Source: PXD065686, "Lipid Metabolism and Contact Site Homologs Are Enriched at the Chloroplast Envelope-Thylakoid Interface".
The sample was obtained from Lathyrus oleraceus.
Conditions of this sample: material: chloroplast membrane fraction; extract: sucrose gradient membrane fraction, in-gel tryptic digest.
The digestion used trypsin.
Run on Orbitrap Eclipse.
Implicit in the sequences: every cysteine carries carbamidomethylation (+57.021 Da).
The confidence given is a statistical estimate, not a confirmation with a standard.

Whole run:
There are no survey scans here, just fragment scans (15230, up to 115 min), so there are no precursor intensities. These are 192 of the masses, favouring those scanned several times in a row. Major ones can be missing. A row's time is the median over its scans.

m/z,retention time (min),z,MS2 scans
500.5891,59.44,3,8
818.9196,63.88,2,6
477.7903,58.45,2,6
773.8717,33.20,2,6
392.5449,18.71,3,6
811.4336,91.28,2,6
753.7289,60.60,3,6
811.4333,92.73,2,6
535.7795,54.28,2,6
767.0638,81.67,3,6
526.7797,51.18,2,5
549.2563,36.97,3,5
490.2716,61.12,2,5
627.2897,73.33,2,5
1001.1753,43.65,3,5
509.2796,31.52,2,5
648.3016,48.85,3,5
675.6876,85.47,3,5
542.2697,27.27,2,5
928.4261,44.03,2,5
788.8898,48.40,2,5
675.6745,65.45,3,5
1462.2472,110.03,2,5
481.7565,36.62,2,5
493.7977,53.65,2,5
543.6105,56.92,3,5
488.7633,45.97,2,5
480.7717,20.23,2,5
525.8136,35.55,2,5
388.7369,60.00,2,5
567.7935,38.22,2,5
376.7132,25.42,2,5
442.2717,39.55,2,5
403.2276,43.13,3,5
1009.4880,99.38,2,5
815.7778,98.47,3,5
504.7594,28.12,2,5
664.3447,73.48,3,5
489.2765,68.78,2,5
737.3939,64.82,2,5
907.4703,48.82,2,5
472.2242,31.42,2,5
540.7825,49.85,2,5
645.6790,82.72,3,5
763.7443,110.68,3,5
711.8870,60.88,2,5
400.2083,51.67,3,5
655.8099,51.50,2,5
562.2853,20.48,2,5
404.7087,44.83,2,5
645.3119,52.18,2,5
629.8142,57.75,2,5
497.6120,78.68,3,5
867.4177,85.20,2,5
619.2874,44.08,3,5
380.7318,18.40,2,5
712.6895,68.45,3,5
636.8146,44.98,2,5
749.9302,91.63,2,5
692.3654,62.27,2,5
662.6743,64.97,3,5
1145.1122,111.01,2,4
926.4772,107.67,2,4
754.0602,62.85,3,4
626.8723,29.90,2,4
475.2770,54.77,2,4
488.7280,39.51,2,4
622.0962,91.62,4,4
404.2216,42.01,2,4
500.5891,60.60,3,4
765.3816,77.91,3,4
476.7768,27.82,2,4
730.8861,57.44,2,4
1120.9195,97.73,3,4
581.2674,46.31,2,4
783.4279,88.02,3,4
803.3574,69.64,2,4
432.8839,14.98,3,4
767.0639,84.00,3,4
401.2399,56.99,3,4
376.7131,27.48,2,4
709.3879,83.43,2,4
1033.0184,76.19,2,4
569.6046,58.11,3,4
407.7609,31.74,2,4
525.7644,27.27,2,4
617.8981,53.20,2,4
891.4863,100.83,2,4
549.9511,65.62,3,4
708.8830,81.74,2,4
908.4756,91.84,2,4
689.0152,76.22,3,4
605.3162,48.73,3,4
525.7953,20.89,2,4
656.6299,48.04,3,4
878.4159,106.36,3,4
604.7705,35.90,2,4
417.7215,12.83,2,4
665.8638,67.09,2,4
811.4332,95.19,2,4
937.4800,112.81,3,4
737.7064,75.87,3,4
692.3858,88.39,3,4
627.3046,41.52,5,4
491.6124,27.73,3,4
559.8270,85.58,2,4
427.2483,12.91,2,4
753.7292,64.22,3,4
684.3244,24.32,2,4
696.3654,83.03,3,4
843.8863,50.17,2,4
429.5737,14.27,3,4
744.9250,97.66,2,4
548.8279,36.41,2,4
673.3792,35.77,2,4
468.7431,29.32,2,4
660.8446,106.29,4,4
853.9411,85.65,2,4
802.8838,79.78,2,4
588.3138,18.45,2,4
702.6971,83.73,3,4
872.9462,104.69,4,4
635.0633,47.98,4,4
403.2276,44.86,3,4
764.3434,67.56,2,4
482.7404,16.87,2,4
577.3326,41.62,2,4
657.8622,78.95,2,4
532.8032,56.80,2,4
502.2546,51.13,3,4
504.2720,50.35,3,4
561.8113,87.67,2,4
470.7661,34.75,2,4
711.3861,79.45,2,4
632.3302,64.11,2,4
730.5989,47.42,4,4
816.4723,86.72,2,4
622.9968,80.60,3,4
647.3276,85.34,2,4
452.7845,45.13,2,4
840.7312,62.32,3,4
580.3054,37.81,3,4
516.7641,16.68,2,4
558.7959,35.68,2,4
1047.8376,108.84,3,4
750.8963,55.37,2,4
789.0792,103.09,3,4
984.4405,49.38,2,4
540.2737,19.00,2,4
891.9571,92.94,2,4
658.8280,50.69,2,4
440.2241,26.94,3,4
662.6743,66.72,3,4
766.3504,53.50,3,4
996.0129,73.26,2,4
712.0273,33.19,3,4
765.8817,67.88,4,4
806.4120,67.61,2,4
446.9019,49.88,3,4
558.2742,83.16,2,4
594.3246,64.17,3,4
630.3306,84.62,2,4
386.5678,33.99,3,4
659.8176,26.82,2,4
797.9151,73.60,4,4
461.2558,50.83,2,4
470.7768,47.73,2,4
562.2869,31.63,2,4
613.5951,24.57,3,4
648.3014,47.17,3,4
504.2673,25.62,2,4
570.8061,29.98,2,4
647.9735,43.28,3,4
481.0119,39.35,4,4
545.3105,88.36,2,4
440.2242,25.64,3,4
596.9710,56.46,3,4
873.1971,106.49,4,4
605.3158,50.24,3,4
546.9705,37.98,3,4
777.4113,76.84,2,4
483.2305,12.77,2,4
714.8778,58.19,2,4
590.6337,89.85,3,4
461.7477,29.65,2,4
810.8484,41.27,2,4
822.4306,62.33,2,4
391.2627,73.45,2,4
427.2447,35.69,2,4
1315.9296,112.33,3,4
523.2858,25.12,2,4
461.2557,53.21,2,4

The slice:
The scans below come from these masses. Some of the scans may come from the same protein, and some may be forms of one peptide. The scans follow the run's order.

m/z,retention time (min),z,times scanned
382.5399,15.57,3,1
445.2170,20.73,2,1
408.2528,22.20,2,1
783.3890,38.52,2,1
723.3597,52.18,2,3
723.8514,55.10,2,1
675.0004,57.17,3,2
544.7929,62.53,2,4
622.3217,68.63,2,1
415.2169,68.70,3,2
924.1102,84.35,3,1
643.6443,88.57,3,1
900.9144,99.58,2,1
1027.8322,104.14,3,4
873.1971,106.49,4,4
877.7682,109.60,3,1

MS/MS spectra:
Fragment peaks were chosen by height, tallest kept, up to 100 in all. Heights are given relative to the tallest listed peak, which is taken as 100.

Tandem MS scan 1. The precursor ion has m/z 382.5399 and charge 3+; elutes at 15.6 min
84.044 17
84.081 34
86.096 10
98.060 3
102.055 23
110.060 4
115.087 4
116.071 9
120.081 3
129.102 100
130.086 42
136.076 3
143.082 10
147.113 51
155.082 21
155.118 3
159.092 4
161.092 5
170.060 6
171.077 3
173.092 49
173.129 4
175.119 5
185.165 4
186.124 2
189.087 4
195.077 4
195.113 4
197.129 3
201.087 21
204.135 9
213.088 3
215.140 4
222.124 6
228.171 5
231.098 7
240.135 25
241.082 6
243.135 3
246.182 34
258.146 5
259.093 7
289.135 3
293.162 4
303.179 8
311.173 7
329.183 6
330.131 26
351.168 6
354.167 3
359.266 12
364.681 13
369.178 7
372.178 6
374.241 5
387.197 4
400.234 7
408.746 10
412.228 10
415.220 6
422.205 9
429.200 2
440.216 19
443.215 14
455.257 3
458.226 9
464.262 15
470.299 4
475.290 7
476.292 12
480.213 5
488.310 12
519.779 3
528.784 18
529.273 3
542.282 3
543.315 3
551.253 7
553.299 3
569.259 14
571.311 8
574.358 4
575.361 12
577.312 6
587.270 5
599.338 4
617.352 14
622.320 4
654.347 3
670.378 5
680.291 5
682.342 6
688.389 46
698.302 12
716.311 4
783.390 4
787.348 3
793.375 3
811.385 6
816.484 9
Assigned peaks:
147.113	y1 +K
246.182	y2 +V
359.266	y3 +I
488.310	y4 +E
617.352	y5 +E
688.389	y6 +A
816.484	y7 +K
408.746	y7 2+
201.087	b2 +AE
330.131	b3 +E
458.226	b4 +K
787.348	b7 +AEE
129.102	y1-H2O
130.086	y1-NH3
228.171	y2-H2O
470.299	y4-H2O
599.338	y5-H2O
670.378	y6-H2O
400.234	y7-NH3 2+
464.262	y8-H2O 2+
528.784	y9-H2O 2+
529.273	y9-NH3 2+
440.216	b4-H2O
173.092	a2
215.140	int. EI-CO
231.098	int. EE-CO
240.135	int. EK-H2O
241.082	int. EE-H2O
243.135	int. EI
258.146	int. EK
259.093	int. EE
311.173	int. EKA-H2O
329.183	int. EKA
354.167	int. EEI-H2O
372.178	int. EEI
443.215	int. AEEI
84.044	Imm-E-H2O
84.081	Imm-K-NH3
86.096	Imm-L/I
102.055	Imm-E
Best hit: AEEKAEEIVK
ID confidence: 99%
Not ruled out: none close

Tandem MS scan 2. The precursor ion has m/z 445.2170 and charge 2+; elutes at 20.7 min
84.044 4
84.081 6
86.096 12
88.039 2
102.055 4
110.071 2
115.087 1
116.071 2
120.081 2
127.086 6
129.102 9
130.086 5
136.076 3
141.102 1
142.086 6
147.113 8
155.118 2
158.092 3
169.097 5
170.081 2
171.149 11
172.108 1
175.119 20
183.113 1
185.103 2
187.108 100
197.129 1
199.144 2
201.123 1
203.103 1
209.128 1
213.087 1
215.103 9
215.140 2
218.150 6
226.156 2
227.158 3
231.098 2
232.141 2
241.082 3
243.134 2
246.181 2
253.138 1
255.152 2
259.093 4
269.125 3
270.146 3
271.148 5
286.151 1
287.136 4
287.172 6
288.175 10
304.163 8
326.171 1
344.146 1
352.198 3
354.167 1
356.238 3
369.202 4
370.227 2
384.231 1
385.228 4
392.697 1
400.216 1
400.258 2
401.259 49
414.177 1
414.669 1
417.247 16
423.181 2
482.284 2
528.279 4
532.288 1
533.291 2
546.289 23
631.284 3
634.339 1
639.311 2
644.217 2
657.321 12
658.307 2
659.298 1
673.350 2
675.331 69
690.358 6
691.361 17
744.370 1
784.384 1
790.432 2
Assigned peaks:
175.119	y1 +R
304.163	y2 +E
417.247	y3 +I
546.289	y4 +E
675.331	y5 +E
215.103	b2 +DV
344.146	b3 +E
158.092	y1-NH3
286.151	y2-H2O
287.136	y2-NH3
400.216	y3-NH3
528.279	y4-H2O
657.321	y5-H2O
658.307	y5-NH3
88.039	a1
187.108	a2
215.140	int. EI-CO
231.098	int. EE-CO
241.082	int. EE-H2O
243.134	int. EI
259.093	int. EE
84.044	Imm-E-H2O
86.096	Imm-L/I
102.055	Imm-E
Best hit: DVEEIER
ID confidence: 98%
Not ruled out: none close

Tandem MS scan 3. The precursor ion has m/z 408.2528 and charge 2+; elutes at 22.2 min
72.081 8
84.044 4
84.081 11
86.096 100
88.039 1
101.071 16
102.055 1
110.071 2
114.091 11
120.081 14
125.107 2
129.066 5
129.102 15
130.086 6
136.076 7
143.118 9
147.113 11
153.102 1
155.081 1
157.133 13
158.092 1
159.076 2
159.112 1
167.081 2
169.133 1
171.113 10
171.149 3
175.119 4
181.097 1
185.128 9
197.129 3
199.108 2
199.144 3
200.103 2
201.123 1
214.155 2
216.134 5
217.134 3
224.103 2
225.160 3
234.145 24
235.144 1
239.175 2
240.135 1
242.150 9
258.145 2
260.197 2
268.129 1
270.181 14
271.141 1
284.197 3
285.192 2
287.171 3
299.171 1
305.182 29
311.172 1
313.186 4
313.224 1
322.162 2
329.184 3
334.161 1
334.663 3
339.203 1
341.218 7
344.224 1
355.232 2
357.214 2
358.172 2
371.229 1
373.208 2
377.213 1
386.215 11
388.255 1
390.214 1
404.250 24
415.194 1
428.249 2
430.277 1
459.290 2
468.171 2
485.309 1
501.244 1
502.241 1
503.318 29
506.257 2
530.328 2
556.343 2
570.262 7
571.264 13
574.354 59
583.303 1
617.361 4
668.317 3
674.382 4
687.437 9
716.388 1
Assigned peaks:
147.113	y1 +K
234.145	y2 +S
305.182	y3 +A
404.250	y4 +V
503.318	y5 +V
574.354	y6 +A
687.437	y7 +I
344.224	y7 2+
129.066	b2 +GA
242.150	b3 +I
313.186	b4 +A
129.102	y1-H2O
130.086	y1-NH3
216.134	y2-H2O
287.171	y3-H2O
485.309	y5-H2O
556.343	y6-H2O
371.229	y8-NH3 2+
101.071	a2
214.155	a3
285.192	a4
143.118	int. AV-CO
157.133	int. AI-CO
159.076	int. AS
171.113	int. AV
171.149	int. VV-CO
185.128	int. AI
199.144	int. VV
240.135	int. VAS-H2O
258.145	int. VAS
270.181	int. AVV
284.197	int. IAV
341.218	int. AVVA
355.232	int. AIAV
357.214	int. VVAS
72.081	Imm-V
84.081	Imm-K-NH3
86.096	Imm-L/I
Best hit: GAIAVVASK
ID confidence: 99%
Not ruled out: none close

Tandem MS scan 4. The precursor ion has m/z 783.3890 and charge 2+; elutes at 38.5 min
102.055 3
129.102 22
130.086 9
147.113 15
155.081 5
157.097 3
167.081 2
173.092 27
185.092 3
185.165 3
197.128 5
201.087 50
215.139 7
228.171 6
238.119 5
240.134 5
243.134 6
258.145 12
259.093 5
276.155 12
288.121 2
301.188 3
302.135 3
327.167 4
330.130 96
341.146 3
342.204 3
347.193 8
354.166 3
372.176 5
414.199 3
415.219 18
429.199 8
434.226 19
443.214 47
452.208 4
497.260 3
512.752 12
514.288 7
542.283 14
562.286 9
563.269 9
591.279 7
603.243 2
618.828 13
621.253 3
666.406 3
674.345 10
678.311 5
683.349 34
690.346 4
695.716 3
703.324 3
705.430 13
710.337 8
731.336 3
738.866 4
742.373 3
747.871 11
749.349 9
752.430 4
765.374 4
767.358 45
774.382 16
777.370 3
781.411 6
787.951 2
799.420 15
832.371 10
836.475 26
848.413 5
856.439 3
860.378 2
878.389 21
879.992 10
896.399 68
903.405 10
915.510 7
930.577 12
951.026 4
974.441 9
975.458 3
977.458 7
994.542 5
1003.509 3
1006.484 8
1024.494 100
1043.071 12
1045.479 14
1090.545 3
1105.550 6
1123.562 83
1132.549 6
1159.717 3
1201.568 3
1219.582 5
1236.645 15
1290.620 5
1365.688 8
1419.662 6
Assigned peaks:
147.113	y1 +K
276.155	y2 +E
347.193	y3 +A
434.226	y4 +S
563.269	y5 +E
710.337	y6 +F
767.358	y7 +G
896.399	y8 +E
1024.494	y9 +K
512.752	y9 2+
1123.562	y10 +V
562.286	y10 2+
1236.645	y11 +I
618.828	y11 2+
1365.688	y12 +E
683.349	y12 2+
747.871	y13 2+ +E
201.087	b2 +AE
330.130	b3 +E
443.214	b4 +I
542.283	b5 +V
799.420	b7 +KE
856.439	b8 +G
1003.509	b9 +F
1132.549	b10 +E
1219.582	b11 +S
1290.620	b12 +A
1419.662	b13 +E
129.102	y1-H2O
130.086	y1-NH3
258.145	y2-H2O
749.349	y7-H2O
878.389	y8-H2O
1006.484	y9-H2O
1105.550	y10-H2O
674.345	y12-H2O 2+
738.866	y13-H2O 2+
781.411	b7-H2O
1201.568	b11-H2O
173.092	a2
302.135	a3
415.219	a4
514.288	a5
774.382	prec-H2O 2+
215.139	int. EI-CO
228.171	int. VK
243.134	int. EI
259.093	int. EE
288.121	int. ESA
342.204	int. EIV
354.166	int. EEI-H2O
372.176	int. EEI
102.055	Imm-E
Best hit: AEEIVKEGFESAEK
ID confidence: 99%
Not ruled out: none close

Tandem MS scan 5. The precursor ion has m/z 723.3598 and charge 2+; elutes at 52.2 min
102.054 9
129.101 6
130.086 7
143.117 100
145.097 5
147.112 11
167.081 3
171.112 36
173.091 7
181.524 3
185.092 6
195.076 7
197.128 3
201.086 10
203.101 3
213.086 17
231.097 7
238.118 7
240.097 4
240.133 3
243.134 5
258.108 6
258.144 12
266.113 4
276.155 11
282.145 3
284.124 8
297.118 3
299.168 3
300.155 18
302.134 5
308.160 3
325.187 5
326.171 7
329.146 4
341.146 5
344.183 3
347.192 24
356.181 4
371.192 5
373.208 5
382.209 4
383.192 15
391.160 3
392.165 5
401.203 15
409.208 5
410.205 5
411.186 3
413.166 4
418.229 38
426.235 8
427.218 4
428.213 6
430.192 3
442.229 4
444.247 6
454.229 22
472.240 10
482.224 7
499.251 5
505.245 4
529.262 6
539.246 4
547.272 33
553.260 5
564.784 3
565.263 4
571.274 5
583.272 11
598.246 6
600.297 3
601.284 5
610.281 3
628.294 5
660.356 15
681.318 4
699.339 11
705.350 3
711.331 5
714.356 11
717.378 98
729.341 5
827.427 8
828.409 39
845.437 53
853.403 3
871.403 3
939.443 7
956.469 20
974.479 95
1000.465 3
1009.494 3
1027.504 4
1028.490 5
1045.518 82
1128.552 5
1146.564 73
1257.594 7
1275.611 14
Assigned peaks:
147.112	y1 +K
276.155	y2 +E
347.192	y3 +A
418.229	y4 +A
547.272	y5 +E
660.356	y6 +L
717.378	y7 +G
845.437	y8 +Q
974.479	y9 +E
1045.518	y10 +A
1146.564	y11 +T
1275.611	y12 +E
171.112	b2 +GL
300.155	b3 +E
401.203	b4 +T
472.240	b5 +A
601.284	b6 +E
729.341	b7 +Q
1028.490	b10 +GLE
129.101	y1-H2O
130.086	y1-NH3
258.144	y2-H2O
529.262	y5-H2O
827.427	y8-H2O
828.409	y8-NH3
956.469	y9-H2O
1027.504	y10-H2O
1128.552	y11-H2O
564.784	y11-H2O 2+
1257.594	y12-H2O
282.145	b3-H2O
383.192	b4-H2O
454.229	b5-H2O
583.272	b6-H2O
711.331	b7-H2O
143.117	a2
373.208	a4
444.247	a5
714.356	prec-H2O 2+
145.097	int. TA-CO
173.091	int. TA
201.086	int. AE
203.101	int. ET-CO
213.086	int. ET-H2O
231.097	int. ET
240.097	int. EQ-H2O
243.134	int. LE
258.108	int. EQ
284.124	int. ETA-H2O
302.134	int. ETA
326.171	int. LET-H2O
329.146	int. AEQ
344.183	int. LET
371.192	int. GLEA
428.213	int. EQGL
430.192	int. TAEQ
102.054	Imm-E
Best hit: GLETAEQGLEAAEK
ID confidence: 99%
Not ruled out: none close

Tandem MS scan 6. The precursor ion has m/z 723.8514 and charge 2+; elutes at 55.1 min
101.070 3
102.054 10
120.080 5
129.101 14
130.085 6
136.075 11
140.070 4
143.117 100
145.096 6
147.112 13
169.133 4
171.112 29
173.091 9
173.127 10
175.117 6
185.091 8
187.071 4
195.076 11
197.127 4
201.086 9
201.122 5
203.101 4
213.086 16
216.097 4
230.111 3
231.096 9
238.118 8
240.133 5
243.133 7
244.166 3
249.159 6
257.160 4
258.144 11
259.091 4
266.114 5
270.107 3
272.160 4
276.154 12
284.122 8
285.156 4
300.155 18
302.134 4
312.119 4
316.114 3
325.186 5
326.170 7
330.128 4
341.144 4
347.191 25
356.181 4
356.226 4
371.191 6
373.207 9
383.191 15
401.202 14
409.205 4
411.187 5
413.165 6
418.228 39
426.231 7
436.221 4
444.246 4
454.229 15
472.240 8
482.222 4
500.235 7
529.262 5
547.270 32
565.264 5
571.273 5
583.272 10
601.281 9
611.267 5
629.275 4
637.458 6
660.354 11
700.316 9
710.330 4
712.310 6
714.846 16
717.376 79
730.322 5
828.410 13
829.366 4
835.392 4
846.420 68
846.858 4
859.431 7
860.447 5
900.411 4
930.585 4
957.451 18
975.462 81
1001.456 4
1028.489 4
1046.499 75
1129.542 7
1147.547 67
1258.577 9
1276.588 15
Relative to scan 5, this peptide measures about 0.98 Da heavier. The peaks in common include that scan's b6, y1, y2, y3, y4, y5, y6 and y7. Shifted by that mass: scan 5's b7 to 730.322, y8 to 846.420, y9 to 975.462, y10 to 1046.499, y11 to 1147.547.
Assigned peaks:
147.112	y1 +K
276.154	y2 +E
347.191	y3 +A
418.228	y4 +A
547.270	y5 +E
660.354	y6 +L
717.376	y7 +G
846.420	y8 +Q(deam)
975.462	y9 +E
1046.499	y10 +A
1147.547	y11 +T
1276.588	y12 +E
171.112	b2 +GL
300.155	b3 +E
401.202	b4 +T
472.240	b5 +A
601.281	b6 +E
730.322	b7 +Q(deam)
129.101	y1-H2O
130.085	y1-NH3
258.144	y2-H2O
529.262	y5-H2O
828.410	y8-H2O
957.451	y9-H2O
1028.489	y10-H2O
1129.542	y11-H2O
1258.577	y12-H2O
383.191	b4-H2O
454.229	b5-H2O
583.272	b6-H2O
712.310	b7-H2O
143.117	a2
272.160	a3
373.207	a4
444.246	a5
714.846	prec-H2O 2+
145.096	int. TA-CO
173.091	int. TA
187.071	int. Q(deam)G
201.086	int. AE
203.101	int. ET-CO
213.086	int. ET-H2O
231.096	int. ET
243.133	int. LE
259.091	int. EQ(deam)
284.122	int. ETA-H2O
302.134	int. ETA
312.119	int. AEQ(deam)-H2O
316.114	int. EQ(deam)G
330.128	int. AEQ(deam)
371.191	int. GLEA
102.054	Imm-E
Best hit: GLETAEQ(deam)GLEAAEK
ID confidence: 99%
Not ruled out: none close

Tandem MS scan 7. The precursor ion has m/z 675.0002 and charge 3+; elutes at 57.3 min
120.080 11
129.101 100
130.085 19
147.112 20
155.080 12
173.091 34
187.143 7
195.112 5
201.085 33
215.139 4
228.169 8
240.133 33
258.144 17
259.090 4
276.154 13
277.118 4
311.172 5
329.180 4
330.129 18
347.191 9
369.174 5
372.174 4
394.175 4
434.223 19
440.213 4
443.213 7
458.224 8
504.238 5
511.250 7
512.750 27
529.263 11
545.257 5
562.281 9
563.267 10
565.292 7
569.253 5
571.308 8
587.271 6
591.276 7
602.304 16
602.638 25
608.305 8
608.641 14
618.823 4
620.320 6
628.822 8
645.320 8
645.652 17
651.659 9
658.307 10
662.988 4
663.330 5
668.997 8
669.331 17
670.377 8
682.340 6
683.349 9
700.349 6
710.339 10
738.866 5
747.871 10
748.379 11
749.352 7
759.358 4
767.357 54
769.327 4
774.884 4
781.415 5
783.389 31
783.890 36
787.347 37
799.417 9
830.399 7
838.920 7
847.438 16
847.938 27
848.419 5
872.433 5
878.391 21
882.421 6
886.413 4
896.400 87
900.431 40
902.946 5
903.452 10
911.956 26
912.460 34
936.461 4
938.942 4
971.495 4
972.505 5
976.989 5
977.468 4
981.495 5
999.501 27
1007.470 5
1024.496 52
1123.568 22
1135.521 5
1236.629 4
Against scan 4, the neutral mass is about 457.22 Da heavier. Recurring here: that scan's y9, y9 2+, y10, y10 2+, y11, y11 2+, y12 2+ and y13 2+. Moved by the same mass: scan 4's b4 to 900.431 (b8 here), b5 to 999.501 (b9 here).
Assigned peaks:
147.112	y1 +K
276.154	y2 +E
347.191	y3 +A
434.223	y4 +S
563.267	y5 +E
710.339	y6 +F
767.357	y7 +G
896.400	y8 +E
1024.496	y9 +K
512.750	y9 2+
1123.568	y10 +V
562.281	y10 2+
1236.629	y11 +I
618.823	y11 2+
683.349	y12 2+ +E
747.871	y13 2+ +E
783.389	y14 2+ +A
847.438	y15 2+ +K
565.292	y15 3+
911.956	y16 2+ +E
608.305	y16 3+
201.085	b2 +AE
330.129	b3 +E
458.224	b4 +K
529.263	b5 +A
658.307	b6 +E
787.347	b7 +E
394.175	b7 2+
900.431	b8 +I
999.501	b9 +V
628.822	b11 2+ +KE
938.942	b17 2+
129.101	y1-H2O
130.085	y1-NH3
258.144	y2-H2O
329.180	y3-H2O
545.257	y5-H2O
749.352	y7-H2O
878.391	y8-H2O
1007.470	y9-NH3
504.238	y9-NH3 2+
738.866	y13-H2O 2+
774.884	y14-NH3 2+
902.946	y16-H2O 2+
903.452	y16-NH3 2+
440.213	b4-H2O
511.250	b5-H2O
769.327	b7-H2O
882.421	b8-H2O
981.495	b9-H2O
830.399	b15-NH3 2+
173.091	a2
872.433	a8
668.997	prec-H2O 3+
669.331	prec-NH3 3+
228.169	int. VK
259.090	int. EE
277.118	int. FE
372.174	int. EEI
443.213	int. AEEI
120.080	Imm-F
608.641	y16 3+ M+1
748.379	y13 2+ M+1
783.890	y14 2+ M+1
847.938	y15 2+ M+1
912.460	y16 2+ M+1
Best hit: AEEKAEEIVKEGFESAEK
ID confidence: 99%
Not ruled out: none close

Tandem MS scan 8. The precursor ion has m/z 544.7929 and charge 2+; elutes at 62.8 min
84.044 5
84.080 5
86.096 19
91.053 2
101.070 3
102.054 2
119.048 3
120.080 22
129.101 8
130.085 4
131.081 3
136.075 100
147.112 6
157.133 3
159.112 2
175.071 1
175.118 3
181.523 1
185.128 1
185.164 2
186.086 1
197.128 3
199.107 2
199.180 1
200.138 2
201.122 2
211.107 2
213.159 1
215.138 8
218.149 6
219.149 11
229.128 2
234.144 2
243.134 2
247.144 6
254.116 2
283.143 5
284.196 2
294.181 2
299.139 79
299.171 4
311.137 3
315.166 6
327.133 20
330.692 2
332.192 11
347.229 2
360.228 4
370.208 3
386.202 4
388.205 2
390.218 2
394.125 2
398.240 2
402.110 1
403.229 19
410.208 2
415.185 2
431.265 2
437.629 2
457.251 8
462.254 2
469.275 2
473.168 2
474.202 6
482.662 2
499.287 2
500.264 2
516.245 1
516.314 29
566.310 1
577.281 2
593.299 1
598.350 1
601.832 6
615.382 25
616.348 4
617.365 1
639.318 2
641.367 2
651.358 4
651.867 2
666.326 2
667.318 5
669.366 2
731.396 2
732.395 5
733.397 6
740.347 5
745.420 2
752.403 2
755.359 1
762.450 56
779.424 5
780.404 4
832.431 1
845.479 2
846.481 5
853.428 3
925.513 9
Assigned peaks:
147.112	y1 +K
218.149	y2 +A
332.192	y3 +N
403.229	y4 +A
516.314	y5 +I
615.382	y6 +V
762.450	y7 +F
925.513	y8 +Y
327.133	b2 +YY
474.202	b3 +F
129.101	y1-H2O
130.085	y1-NH3
200.138	y2-H2O
201.122	y2-NH3
315.166	y3-NH3
386.202	y4-NH3
499.287	y5-NH3
598.350	y6-NH3
745.420	y7-NH3
853.428	b7-H2O
299.139	a2
157.133	int. IA-CO
185.128	int. IA
185.164	int. VI-CO
186.086	int. AN
213.159	int. VI
219.149	int. FV-CO
247.144	int. FV
283.143	int. YF-CO
284.196	int. VIA
299.171	int. IAN
311.137	int. YF
360.228	int. FVI
370.208	int. IANA
398.240	int. VIAN
410.208	int. YFV
431.265	int. FVIA
84.080	Imm-K-NH3
86.096	Imm-L/I
120.080	Imm-F
136.075	Imm-Y
Best hit: YYFVIANAK
ID confidence: 99%
Not ruled out: none close

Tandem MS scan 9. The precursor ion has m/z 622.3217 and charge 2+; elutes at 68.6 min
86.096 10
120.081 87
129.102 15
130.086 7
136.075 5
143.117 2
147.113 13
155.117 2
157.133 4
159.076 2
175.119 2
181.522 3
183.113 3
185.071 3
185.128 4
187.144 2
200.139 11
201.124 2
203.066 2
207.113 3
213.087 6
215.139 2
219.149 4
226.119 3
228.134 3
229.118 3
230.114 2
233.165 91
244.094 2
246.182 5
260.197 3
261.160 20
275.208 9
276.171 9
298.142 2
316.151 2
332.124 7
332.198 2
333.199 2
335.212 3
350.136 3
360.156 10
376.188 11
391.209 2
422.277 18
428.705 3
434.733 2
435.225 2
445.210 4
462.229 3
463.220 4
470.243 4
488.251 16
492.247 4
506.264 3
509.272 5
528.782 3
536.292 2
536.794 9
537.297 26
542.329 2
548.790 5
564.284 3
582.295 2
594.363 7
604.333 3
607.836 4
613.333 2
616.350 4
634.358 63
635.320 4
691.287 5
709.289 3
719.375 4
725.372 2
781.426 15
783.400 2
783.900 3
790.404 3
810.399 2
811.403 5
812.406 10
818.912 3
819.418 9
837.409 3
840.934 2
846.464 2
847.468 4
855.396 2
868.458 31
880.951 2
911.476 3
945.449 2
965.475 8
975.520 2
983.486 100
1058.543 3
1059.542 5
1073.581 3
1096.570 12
Assigned peaks:
147.113	y1 +K
275.208	y2 +K
422.277	y3 +F
634.358	y5 +PD
781.426	y6 +F
868.458	y7 +S
434.733	y7 2+
983.486	y8 +D
492.247	y8 2+
1096.570	y9 +L
548.790	y9 2+
261.160	b2 +FL
376.188	b3 +D
463.220	b4 +S
129.102	y1-H2O
130.086	y1-NH3
616.350	y5-H2O
965.475	y8-H2O
445.210	b4-H2O
233.165	a2
435.225	a4
201.124	int. LD-CO
203.066	int. DS
213.087	int. PD
229.118	int. LD
276.171	int. FK
298.142	int. LDS-H2O
316.151	int. LDS
332.124	int. DSF-H2O
350.136	int. DSF
360.156	int. FPD
488.251	int. PDFK
86.096	Imm-L/I
120.081	Imm-F
Best hit: FLDSFPDFKK
ID confidence: 99%
Not ruled out: none close

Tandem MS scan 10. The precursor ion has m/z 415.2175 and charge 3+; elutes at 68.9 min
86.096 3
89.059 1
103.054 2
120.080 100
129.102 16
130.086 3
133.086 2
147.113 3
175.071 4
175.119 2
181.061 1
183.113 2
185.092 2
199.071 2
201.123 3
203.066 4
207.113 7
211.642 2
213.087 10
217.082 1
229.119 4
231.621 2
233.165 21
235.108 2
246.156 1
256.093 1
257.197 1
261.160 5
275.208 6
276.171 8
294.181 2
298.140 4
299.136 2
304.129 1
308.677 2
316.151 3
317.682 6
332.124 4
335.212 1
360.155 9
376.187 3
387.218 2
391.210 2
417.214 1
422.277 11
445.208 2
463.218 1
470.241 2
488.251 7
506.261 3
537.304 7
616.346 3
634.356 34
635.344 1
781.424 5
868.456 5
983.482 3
The same neutral mass as scan 9, in a different charge state and at about the same time. Recurring here: that scan's b4, y1, y2, y3, y5, y6, y7 and y8.
Assigned peaks:
147.113	y1 +K
275.208	y2 +K
422.277	y3 +F
211.642	y3 2+
537.304	y4 +D
634.356	y5 +P
317.682	y5 2+
781.424	y6 +F
868.456	y7 +S
983.482	y8 +D
261.160	b2 +FL
376.187	b3 +D
463.218	b4 +S
129.102	y1-H2O
130.086	y1-NH3
257.197	y2-H2O
616.346	y5-H2O
308.677	y5-H2O 2+
445.208	b4-H2O
233.165	a2
175.071	int. DS-CO
185.092	int. PD-CO
201.123	int. LD-CO
203.066	int. DS
207.113	int. SF-CO
213.087	int. PD
229.119	int. LD
235.108	int. SF
276.171	int. FK
298.140	int. LDS-H2O
316.151	int. LDS
360.155	int. FPD
488.251	int. PDFK
86.096	Imm-L/I
120.080	Imm-F
Best hit: FLDSFPDFKK
ID confidence: 99%
Not ruled out: none close

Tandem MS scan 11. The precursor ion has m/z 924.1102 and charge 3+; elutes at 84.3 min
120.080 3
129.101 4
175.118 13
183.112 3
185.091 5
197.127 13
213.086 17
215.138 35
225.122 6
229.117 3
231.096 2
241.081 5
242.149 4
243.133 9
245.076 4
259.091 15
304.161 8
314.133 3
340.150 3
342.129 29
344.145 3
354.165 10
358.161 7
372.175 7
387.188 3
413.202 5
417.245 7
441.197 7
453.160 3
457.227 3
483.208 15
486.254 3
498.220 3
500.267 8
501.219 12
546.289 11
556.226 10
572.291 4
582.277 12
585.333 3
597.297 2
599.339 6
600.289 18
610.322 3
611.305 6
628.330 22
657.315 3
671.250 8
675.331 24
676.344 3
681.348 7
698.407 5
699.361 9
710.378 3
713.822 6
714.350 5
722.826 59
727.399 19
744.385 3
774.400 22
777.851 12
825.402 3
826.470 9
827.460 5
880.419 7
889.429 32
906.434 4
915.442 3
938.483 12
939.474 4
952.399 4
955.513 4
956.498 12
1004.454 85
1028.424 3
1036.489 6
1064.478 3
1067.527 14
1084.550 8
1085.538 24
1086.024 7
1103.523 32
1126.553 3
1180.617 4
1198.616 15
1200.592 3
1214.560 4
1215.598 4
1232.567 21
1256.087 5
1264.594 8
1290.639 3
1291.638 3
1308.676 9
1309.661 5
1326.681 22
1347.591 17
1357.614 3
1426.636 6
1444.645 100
Relative to scan 2, this peptide measures about 1880.89 Da heavier. Shared peaks include scan 2's y1, y2, y3, y4 and y5.
Assigned peaks:
175.118	y1 +R
304.161	y2 +E
417.245	y3 +I
546.289	y4 +E
675.331	y5 +E
774.400	y6 +V
889.429	y7 +D
1004.454	y8 +D
1103.523	y9 +V
1232.567	y10 +E
1347.591	y11 +D
1444.645	y12 +P
722.826	y12 2+
1036.489	y17 2+
1086.024	y18 2+ +V
1264.594	y21 2+ +EEV
243.133	b2 +EI
372.175	b3 +E
501.219	b4 +E
600.289	b5 +V
699.361	b6 +V
956.498	b8 +KE
1085.538	b9 +E
1198.616	b10 +L
1326.681	b11 +Q
657.315	y5-H2O
1214.560	y10-H2O
1426.636	y12-H2O
713.822	y12-H2O 2+
777.851	y13-H2O 2+
1126.553	y19-H2O 2+
1256.087	y21-NH3 2+
225.122	b2-H2O
354.165	b3-H2O
483.208	b4-H2O
582.277	b5-H2O
681.348	b6-H2O
938.483	b8-H2O
939.474	b8-NH3
1067.527	b9-H2O
1180.617	b10-H2O
1308.676	b11-H2O
1309.661	b11-NH3
825.402	b14-H2O 2+
215.138	a2
572.291	a5
185.091	int. PD-CO
213.086	int. PD
229.117	int. EV
231.096	int. EE-CO
241.081	int. EE-H2O
242.149	int. LQ
245.076	int. DE
259.091	int. EE
340.150	int. EEV-H2O
342.129	int. PDE
344.145	int. DEV
358.161	int. EEV
387.188	int. KEE
441.197	int. PDEV
457.227	int. EEVV
486.254	int. VKEE
556.226	int. PDEVD
671.250	int. PDEVDD
Best hit: EIEEVVKEELQPDEVDDVEEIER
ID confidence: 99%
Not ruled out: none close

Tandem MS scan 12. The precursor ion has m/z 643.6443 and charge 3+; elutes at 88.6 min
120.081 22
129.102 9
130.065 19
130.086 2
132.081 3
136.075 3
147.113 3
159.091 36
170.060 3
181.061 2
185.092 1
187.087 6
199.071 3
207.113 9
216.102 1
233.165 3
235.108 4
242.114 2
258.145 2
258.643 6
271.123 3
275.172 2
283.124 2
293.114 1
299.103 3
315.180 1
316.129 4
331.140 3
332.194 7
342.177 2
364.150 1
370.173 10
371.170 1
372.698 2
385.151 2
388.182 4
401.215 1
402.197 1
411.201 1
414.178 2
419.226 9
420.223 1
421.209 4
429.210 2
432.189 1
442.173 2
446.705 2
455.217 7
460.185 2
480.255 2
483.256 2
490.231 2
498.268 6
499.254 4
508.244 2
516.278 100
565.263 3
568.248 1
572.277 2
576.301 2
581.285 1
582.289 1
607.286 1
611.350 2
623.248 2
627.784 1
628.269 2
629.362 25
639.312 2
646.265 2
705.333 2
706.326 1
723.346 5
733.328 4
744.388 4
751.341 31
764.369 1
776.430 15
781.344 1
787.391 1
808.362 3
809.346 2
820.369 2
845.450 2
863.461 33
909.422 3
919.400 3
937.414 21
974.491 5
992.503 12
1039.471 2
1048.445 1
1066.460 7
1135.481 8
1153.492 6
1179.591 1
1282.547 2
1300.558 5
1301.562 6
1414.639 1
Assigned peaks:
147.113	y1 +K
275.172	y2 +Q
332.194	y3 +G
419.226	y4 +S
516.278	y5 +P
258.643	y5 2+
629.362	y6 +L
776.430	y7 +F
863.461	y8 +S
992.503	y9 +E
421.209	b3 +KYE
508.244	b4 +S
565.263	b5 +G
751.341	b6 +W
937.414	b7 +W
1066.460	b8 +E
1153.492	b9 +S
1300.558	b10 +F
129.102	y1-H2O
130.086	y1-NH3
258.145	y2-NH3
401.215	y4-H2O
402.197	y4-NH3
498.268	y5-H2O
499.254	y5-NH3
611.350	y6-H2O
845.450	y8-H2O
974.491	y9-H2O
581.285	y10-NH3 2+
490.231	b4-H2O
733.328	b6-H2O
1048.445	b8-H2O
1135.481	b9-H2O
568.248	b9-H2O 2+
1282.547	b10-H2O
723.346	a6
909.422	a7
185.092	int. PS
207.113	int. SF-CO
235.108	int. SF
242.114	int. PSG
293.114	int. YE
316.129	int. WE
331.140	int. SGW
364.150	int. ESF
370.173	int. PSGQ
460.185	int. ESGW
120.081	Imm-F
136.075	Imm-Y
159.091	Imm-W
1301.562	b10 M+1
Best hit: KYESGWWESFLPSGQK
ID confidence: 99%
Not ruled out: none close

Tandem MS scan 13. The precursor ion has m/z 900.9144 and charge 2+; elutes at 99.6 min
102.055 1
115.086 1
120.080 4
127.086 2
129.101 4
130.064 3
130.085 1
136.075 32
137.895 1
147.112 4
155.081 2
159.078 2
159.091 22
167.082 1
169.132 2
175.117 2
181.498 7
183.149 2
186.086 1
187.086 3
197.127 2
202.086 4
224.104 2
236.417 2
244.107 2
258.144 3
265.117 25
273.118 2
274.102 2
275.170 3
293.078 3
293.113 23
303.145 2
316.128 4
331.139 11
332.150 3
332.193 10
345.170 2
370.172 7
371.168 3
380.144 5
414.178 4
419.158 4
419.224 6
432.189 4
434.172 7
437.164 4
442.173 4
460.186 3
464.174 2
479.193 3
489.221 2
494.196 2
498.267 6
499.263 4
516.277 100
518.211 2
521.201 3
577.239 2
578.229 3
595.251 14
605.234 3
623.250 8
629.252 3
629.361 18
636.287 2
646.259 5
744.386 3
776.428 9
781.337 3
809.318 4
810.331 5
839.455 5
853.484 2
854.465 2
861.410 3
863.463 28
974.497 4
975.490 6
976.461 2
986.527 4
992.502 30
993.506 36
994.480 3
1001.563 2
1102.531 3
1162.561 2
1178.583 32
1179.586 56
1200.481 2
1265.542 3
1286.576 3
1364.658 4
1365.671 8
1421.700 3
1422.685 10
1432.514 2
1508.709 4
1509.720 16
Compared with scan 12, the neutral mass is about 128.10 Da lighter. Shared peaks include scan 12's y2, y3, y4, y5, y6, y7, y8 and y9. Shifted by that mass: scan 12's b3 to 293.113 (b2 here), b4 to 380.144 (b3 here), b5 to 437.164 (b4 here), b6 to 623.250 (b5 here), b7 to 809.318 (b6 here).
Assigned peaks:
147.112	y1 +K
275.170	y2 +Q
332.193	y3 +G
419.224	y4 +S
516.277	y5 +P
629.361	y6 +L
776.428	y7 +F
863.463	y8 +S
992.502	y9 +E
1178.583	y10 +W
1364.658	y11 +W
1508.709	y13 +SG
293.113	b2 +YE
380.144	b3 +S
437.164	b4 +G
623.250	b5 +W
809.318	b6 +W
129.101	y1-H2O
130.085	y1-NH3
258.144	y2-NH3
498.267	y5-H2O
974.497	y9-H2O
419.158	b4-H2O
605.234	b5-H2O
265.117	a2
595.251	a5
186.086	int. GQ
244.107	int. GW
273.118	int. SGQ
274.102	int. ESG
316.128	int. WE
331.139	int. SGW
370.172	int. PSGQ
102.055	Imm-E
120.080	Imm-F
136.075	Imm-Y
159.091	Imm-W
993.506	y9 M+1
Best hit: YESGWWESFLPSGQK
ID confidence: 99%
Not ruled out: none close

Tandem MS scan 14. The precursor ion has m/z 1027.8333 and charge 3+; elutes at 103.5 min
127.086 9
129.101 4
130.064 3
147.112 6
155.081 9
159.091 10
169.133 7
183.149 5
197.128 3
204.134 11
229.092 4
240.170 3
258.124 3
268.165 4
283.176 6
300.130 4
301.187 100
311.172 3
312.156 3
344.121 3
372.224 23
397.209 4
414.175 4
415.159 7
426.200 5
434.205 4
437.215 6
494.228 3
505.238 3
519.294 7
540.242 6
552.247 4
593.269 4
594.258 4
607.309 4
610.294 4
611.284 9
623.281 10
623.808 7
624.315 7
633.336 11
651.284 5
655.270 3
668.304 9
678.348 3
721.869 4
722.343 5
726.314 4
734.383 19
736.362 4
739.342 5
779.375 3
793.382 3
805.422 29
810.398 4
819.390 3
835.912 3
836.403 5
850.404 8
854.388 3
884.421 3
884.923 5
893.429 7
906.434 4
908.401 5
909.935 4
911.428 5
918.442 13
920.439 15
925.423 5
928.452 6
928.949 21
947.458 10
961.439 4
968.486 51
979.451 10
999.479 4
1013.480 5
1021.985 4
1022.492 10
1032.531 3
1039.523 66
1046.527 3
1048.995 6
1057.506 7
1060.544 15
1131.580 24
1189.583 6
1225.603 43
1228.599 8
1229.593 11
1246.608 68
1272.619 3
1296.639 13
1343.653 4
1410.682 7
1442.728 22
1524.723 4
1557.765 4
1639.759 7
Assigned peaks: nothing assigned
Best hit: no peptide assigned
A peptide near this m/z would explain some peaks: GPIENLADHLADPVNNNAWAYATNFAPGK [z=3] - y1 147.112, b2 155.081, y2 204.134, b3 268.165, y3 301.187, y4 372.224, b4 397.209, y5 519.294, y6 633.336, y7 734.383, y8 805.422, b8 810.398, b9 947.458, y9 968.486, y10 1039.523, b10 1060.544, b11 1131.580, y11 1225.603, b12 1246.608, y12 1296.639, b13 1343.653, y13 1410.682, b14 1442.728, y14 1524.723

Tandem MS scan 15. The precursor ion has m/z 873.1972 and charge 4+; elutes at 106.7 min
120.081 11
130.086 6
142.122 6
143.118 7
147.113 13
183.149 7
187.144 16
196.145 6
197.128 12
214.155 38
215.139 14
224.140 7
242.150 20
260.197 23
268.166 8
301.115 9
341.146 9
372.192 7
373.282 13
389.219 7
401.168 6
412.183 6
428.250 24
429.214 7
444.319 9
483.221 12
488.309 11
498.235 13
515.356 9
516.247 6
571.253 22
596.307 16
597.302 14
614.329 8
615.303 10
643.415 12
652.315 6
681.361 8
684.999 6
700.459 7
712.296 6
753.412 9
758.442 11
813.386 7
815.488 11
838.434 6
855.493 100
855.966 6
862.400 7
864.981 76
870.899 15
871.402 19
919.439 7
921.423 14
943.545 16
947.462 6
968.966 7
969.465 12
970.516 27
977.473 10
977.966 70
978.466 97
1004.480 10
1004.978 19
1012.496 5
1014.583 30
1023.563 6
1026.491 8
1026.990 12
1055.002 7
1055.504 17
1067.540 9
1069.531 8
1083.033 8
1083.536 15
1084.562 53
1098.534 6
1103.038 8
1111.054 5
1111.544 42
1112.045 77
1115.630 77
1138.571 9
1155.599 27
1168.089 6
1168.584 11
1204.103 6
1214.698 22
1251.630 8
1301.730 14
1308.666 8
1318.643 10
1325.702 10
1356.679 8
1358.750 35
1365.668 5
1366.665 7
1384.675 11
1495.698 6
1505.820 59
Assigned peaks: nothing assigned
Best hit: unknown
A peptide near this m/z would explain some peaks: QIFGSVTAQDLVDIIK [z=2] - y1 147.113, b2 242.150, y2 260.197, y3 373.282, b3 389.219, y4 488.309, y6 700.459, y7 815.488, y8 943.545, y9 1014.583, y10 1115.630, y11 1214.698, y12 1301.730, y13 1358.750, y14 1505.820

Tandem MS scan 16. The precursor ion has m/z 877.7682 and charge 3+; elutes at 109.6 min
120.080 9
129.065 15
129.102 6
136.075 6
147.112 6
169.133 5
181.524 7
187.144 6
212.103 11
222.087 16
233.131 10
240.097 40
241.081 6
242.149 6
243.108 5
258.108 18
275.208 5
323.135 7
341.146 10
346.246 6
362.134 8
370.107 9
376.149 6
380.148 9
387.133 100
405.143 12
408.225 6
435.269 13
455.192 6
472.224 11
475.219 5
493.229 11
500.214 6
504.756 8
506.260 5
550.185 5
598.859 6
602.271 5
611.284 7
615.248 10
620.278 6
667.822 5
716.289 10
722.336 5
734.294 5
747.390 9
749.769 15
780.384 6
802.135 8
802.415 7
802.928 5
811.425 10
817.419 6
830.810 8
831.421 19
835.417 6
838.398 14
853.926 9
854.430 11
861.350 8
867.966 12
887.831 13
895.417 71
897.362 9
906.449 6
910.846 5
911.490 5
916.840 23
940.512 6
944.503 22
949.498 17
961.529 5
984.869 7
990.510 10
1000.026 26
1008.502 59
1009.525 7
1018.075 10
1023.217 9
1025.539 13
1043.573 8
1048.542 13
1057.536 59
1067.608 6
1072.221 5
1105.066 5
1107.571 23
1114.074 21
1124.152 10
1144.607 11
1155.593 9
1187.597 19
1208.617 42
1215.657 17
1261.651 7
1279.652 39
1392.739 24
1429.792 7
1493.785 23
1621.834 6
Assigned peaks:
147.112	y1 +K
275.208	y2 +K
346.246	y3 +A
838.398	y7
895.417	y8 +G
1008.502	y9 +L
504.756	y9 2+
1107.571	y10 +V
1208.617	y11 +T
1279.652	y12 +A
1392.739	y13 +L
1493.785	y14 +T
747.390	y14 2+
1621.834	y15 +Q
811.425	y15 2+
867.966	y16 2+ +L
949.498	y17 2+ +Y
1000.026	y18 2+ +T
1057.536	y19 2+ +D
1114.074	y20 2+ +I
1187.597	y21 2+ +M(ox)
258.108	b2 +EQ
405.143	b3 +M(ox)
734.294	b6 +IDT
897.362	b7 +Y
129.102	y1-H2O
831.421	y8-CH4SO
944.503	y9-CH4SO
1043.573	y10-CH4SO
1215.657	y12-CH4SO
1261.651	y12-H2O
1429.792	y14-CH4SO
802.415	y15-H2O 2+
1025.539	y19-CH4SO 2+
1105.066	y20-H2O 2+
1155.593	y21-CH4SO 2+
240.097	b2-H2O
241.081	b2-NH3
341.146	b3-CH4SO
387.133	b3-H2O
500.214	b4-H2O
615.248	b5-H2O
716.289	b6-H2O
242.149	int. LQ
493.229	int. IDTY
506.260	int. TYLQ
136.075	Imm-Y
Best hit: EQM(ox)IDTYLQTLATVLGSM(ox)EEAKK
ID confidence: 99%
Not ruled out: none close

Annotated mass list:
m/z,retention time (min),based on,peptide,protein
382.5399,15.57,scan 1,AEEKAEEIVK,Synechocystis YCF37 (A0A9D5BD31)
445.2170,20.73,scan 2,DVEEIER,"UDP-N-acetylmuramoyl-L-alanyl-D-glutamate--2,6-diaminopimelate ligase MurE homolog, chloroplastic (A0A9D4ZSV2)"
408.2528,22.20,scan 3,GAIAVVASK,"UDP-N-acetylmuramoyl-L-alanyl-D-glutamate--2,6-diaminopimelate ligase MurE homolog, chloroplastic (A0A9D4ZSV2)"
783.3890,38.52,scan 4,AEEIVKEGFESAEK,Synechocystis YCF37 (A0A9D5BD31)
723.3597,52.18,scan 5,GLETAEQGLEAAEK,Synechocystis YCF37 (A0A9D5BD31)
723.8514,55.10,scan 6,GLETAEQ(deam)GLEAAEK,Synechocystis YCF37 (A0A9D5BD31)
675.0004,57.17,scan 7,AEEKAEEIVKEGFESAEK,Synechocystis YCF37 (A0A9D5BD31)
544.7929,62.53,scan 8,YYFVIANAK,Uncharacterized protein (A0A9D5AHZ8)
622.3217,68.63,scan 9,FLDSFPDFKK,Uncharacterized protein (A0A9D5AHZ8)
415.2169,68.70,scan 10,FLDSFPDFKK,Uncharacterized protein (A0A9D5AHZ8)
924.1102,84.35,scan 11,EIEEVVKEELQPDEVDDVEEIER,"UDP-N-acetylmuramoyl-L-alanyl-D-glutamate--2,6-diaminopimelate ligase MurE homolog, chloroplastic (A0A9D4ZSV2)"
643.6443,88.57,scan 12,KYESGWWESFLPSGQK,Uncharacterized protein (A0A9D5AHZ8)
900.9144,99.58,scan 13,YESGWWESFLPSGQK,Uncharacterized protein (A0A9D5AHZ8)
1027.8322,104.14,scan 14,unlabelled,-
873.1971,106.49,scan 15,unlabelled,-
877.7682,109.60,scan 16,EQM(ox)IDTYLQTLATVLGSM(ox)EEAKK,Multiple organellar RNA editing factor 9 (A0A9D5BR69)

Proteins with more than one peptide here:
- Scans 1, 4, 5, 6 and 7: 4 peptides of Synechocystis YCF37 (KIW84_024807, A0A9D5BD31). These scans cover residues 80-97 and 105-118 of its 161 residues.
- Scans 2, 3 and 11: 3 peptides of UDP-N-acetylmuramoyl-L-alanyl-D-glutamate--2,6-diaminopimelate ligase MurE homolog, chloroplastic (KIW84_070875, A0A9D4ZSV2). These scans cover residues 155-177 and 289-297 of its 756 residues.
- Scans 8, 9, 10, 12 and 13: 4 peptides of Uncharacterized protein (KIW84_054176, A0A9D5AHZ8). These scans cover residues 89-97, 134-143 and 205-220 of its 225 residues.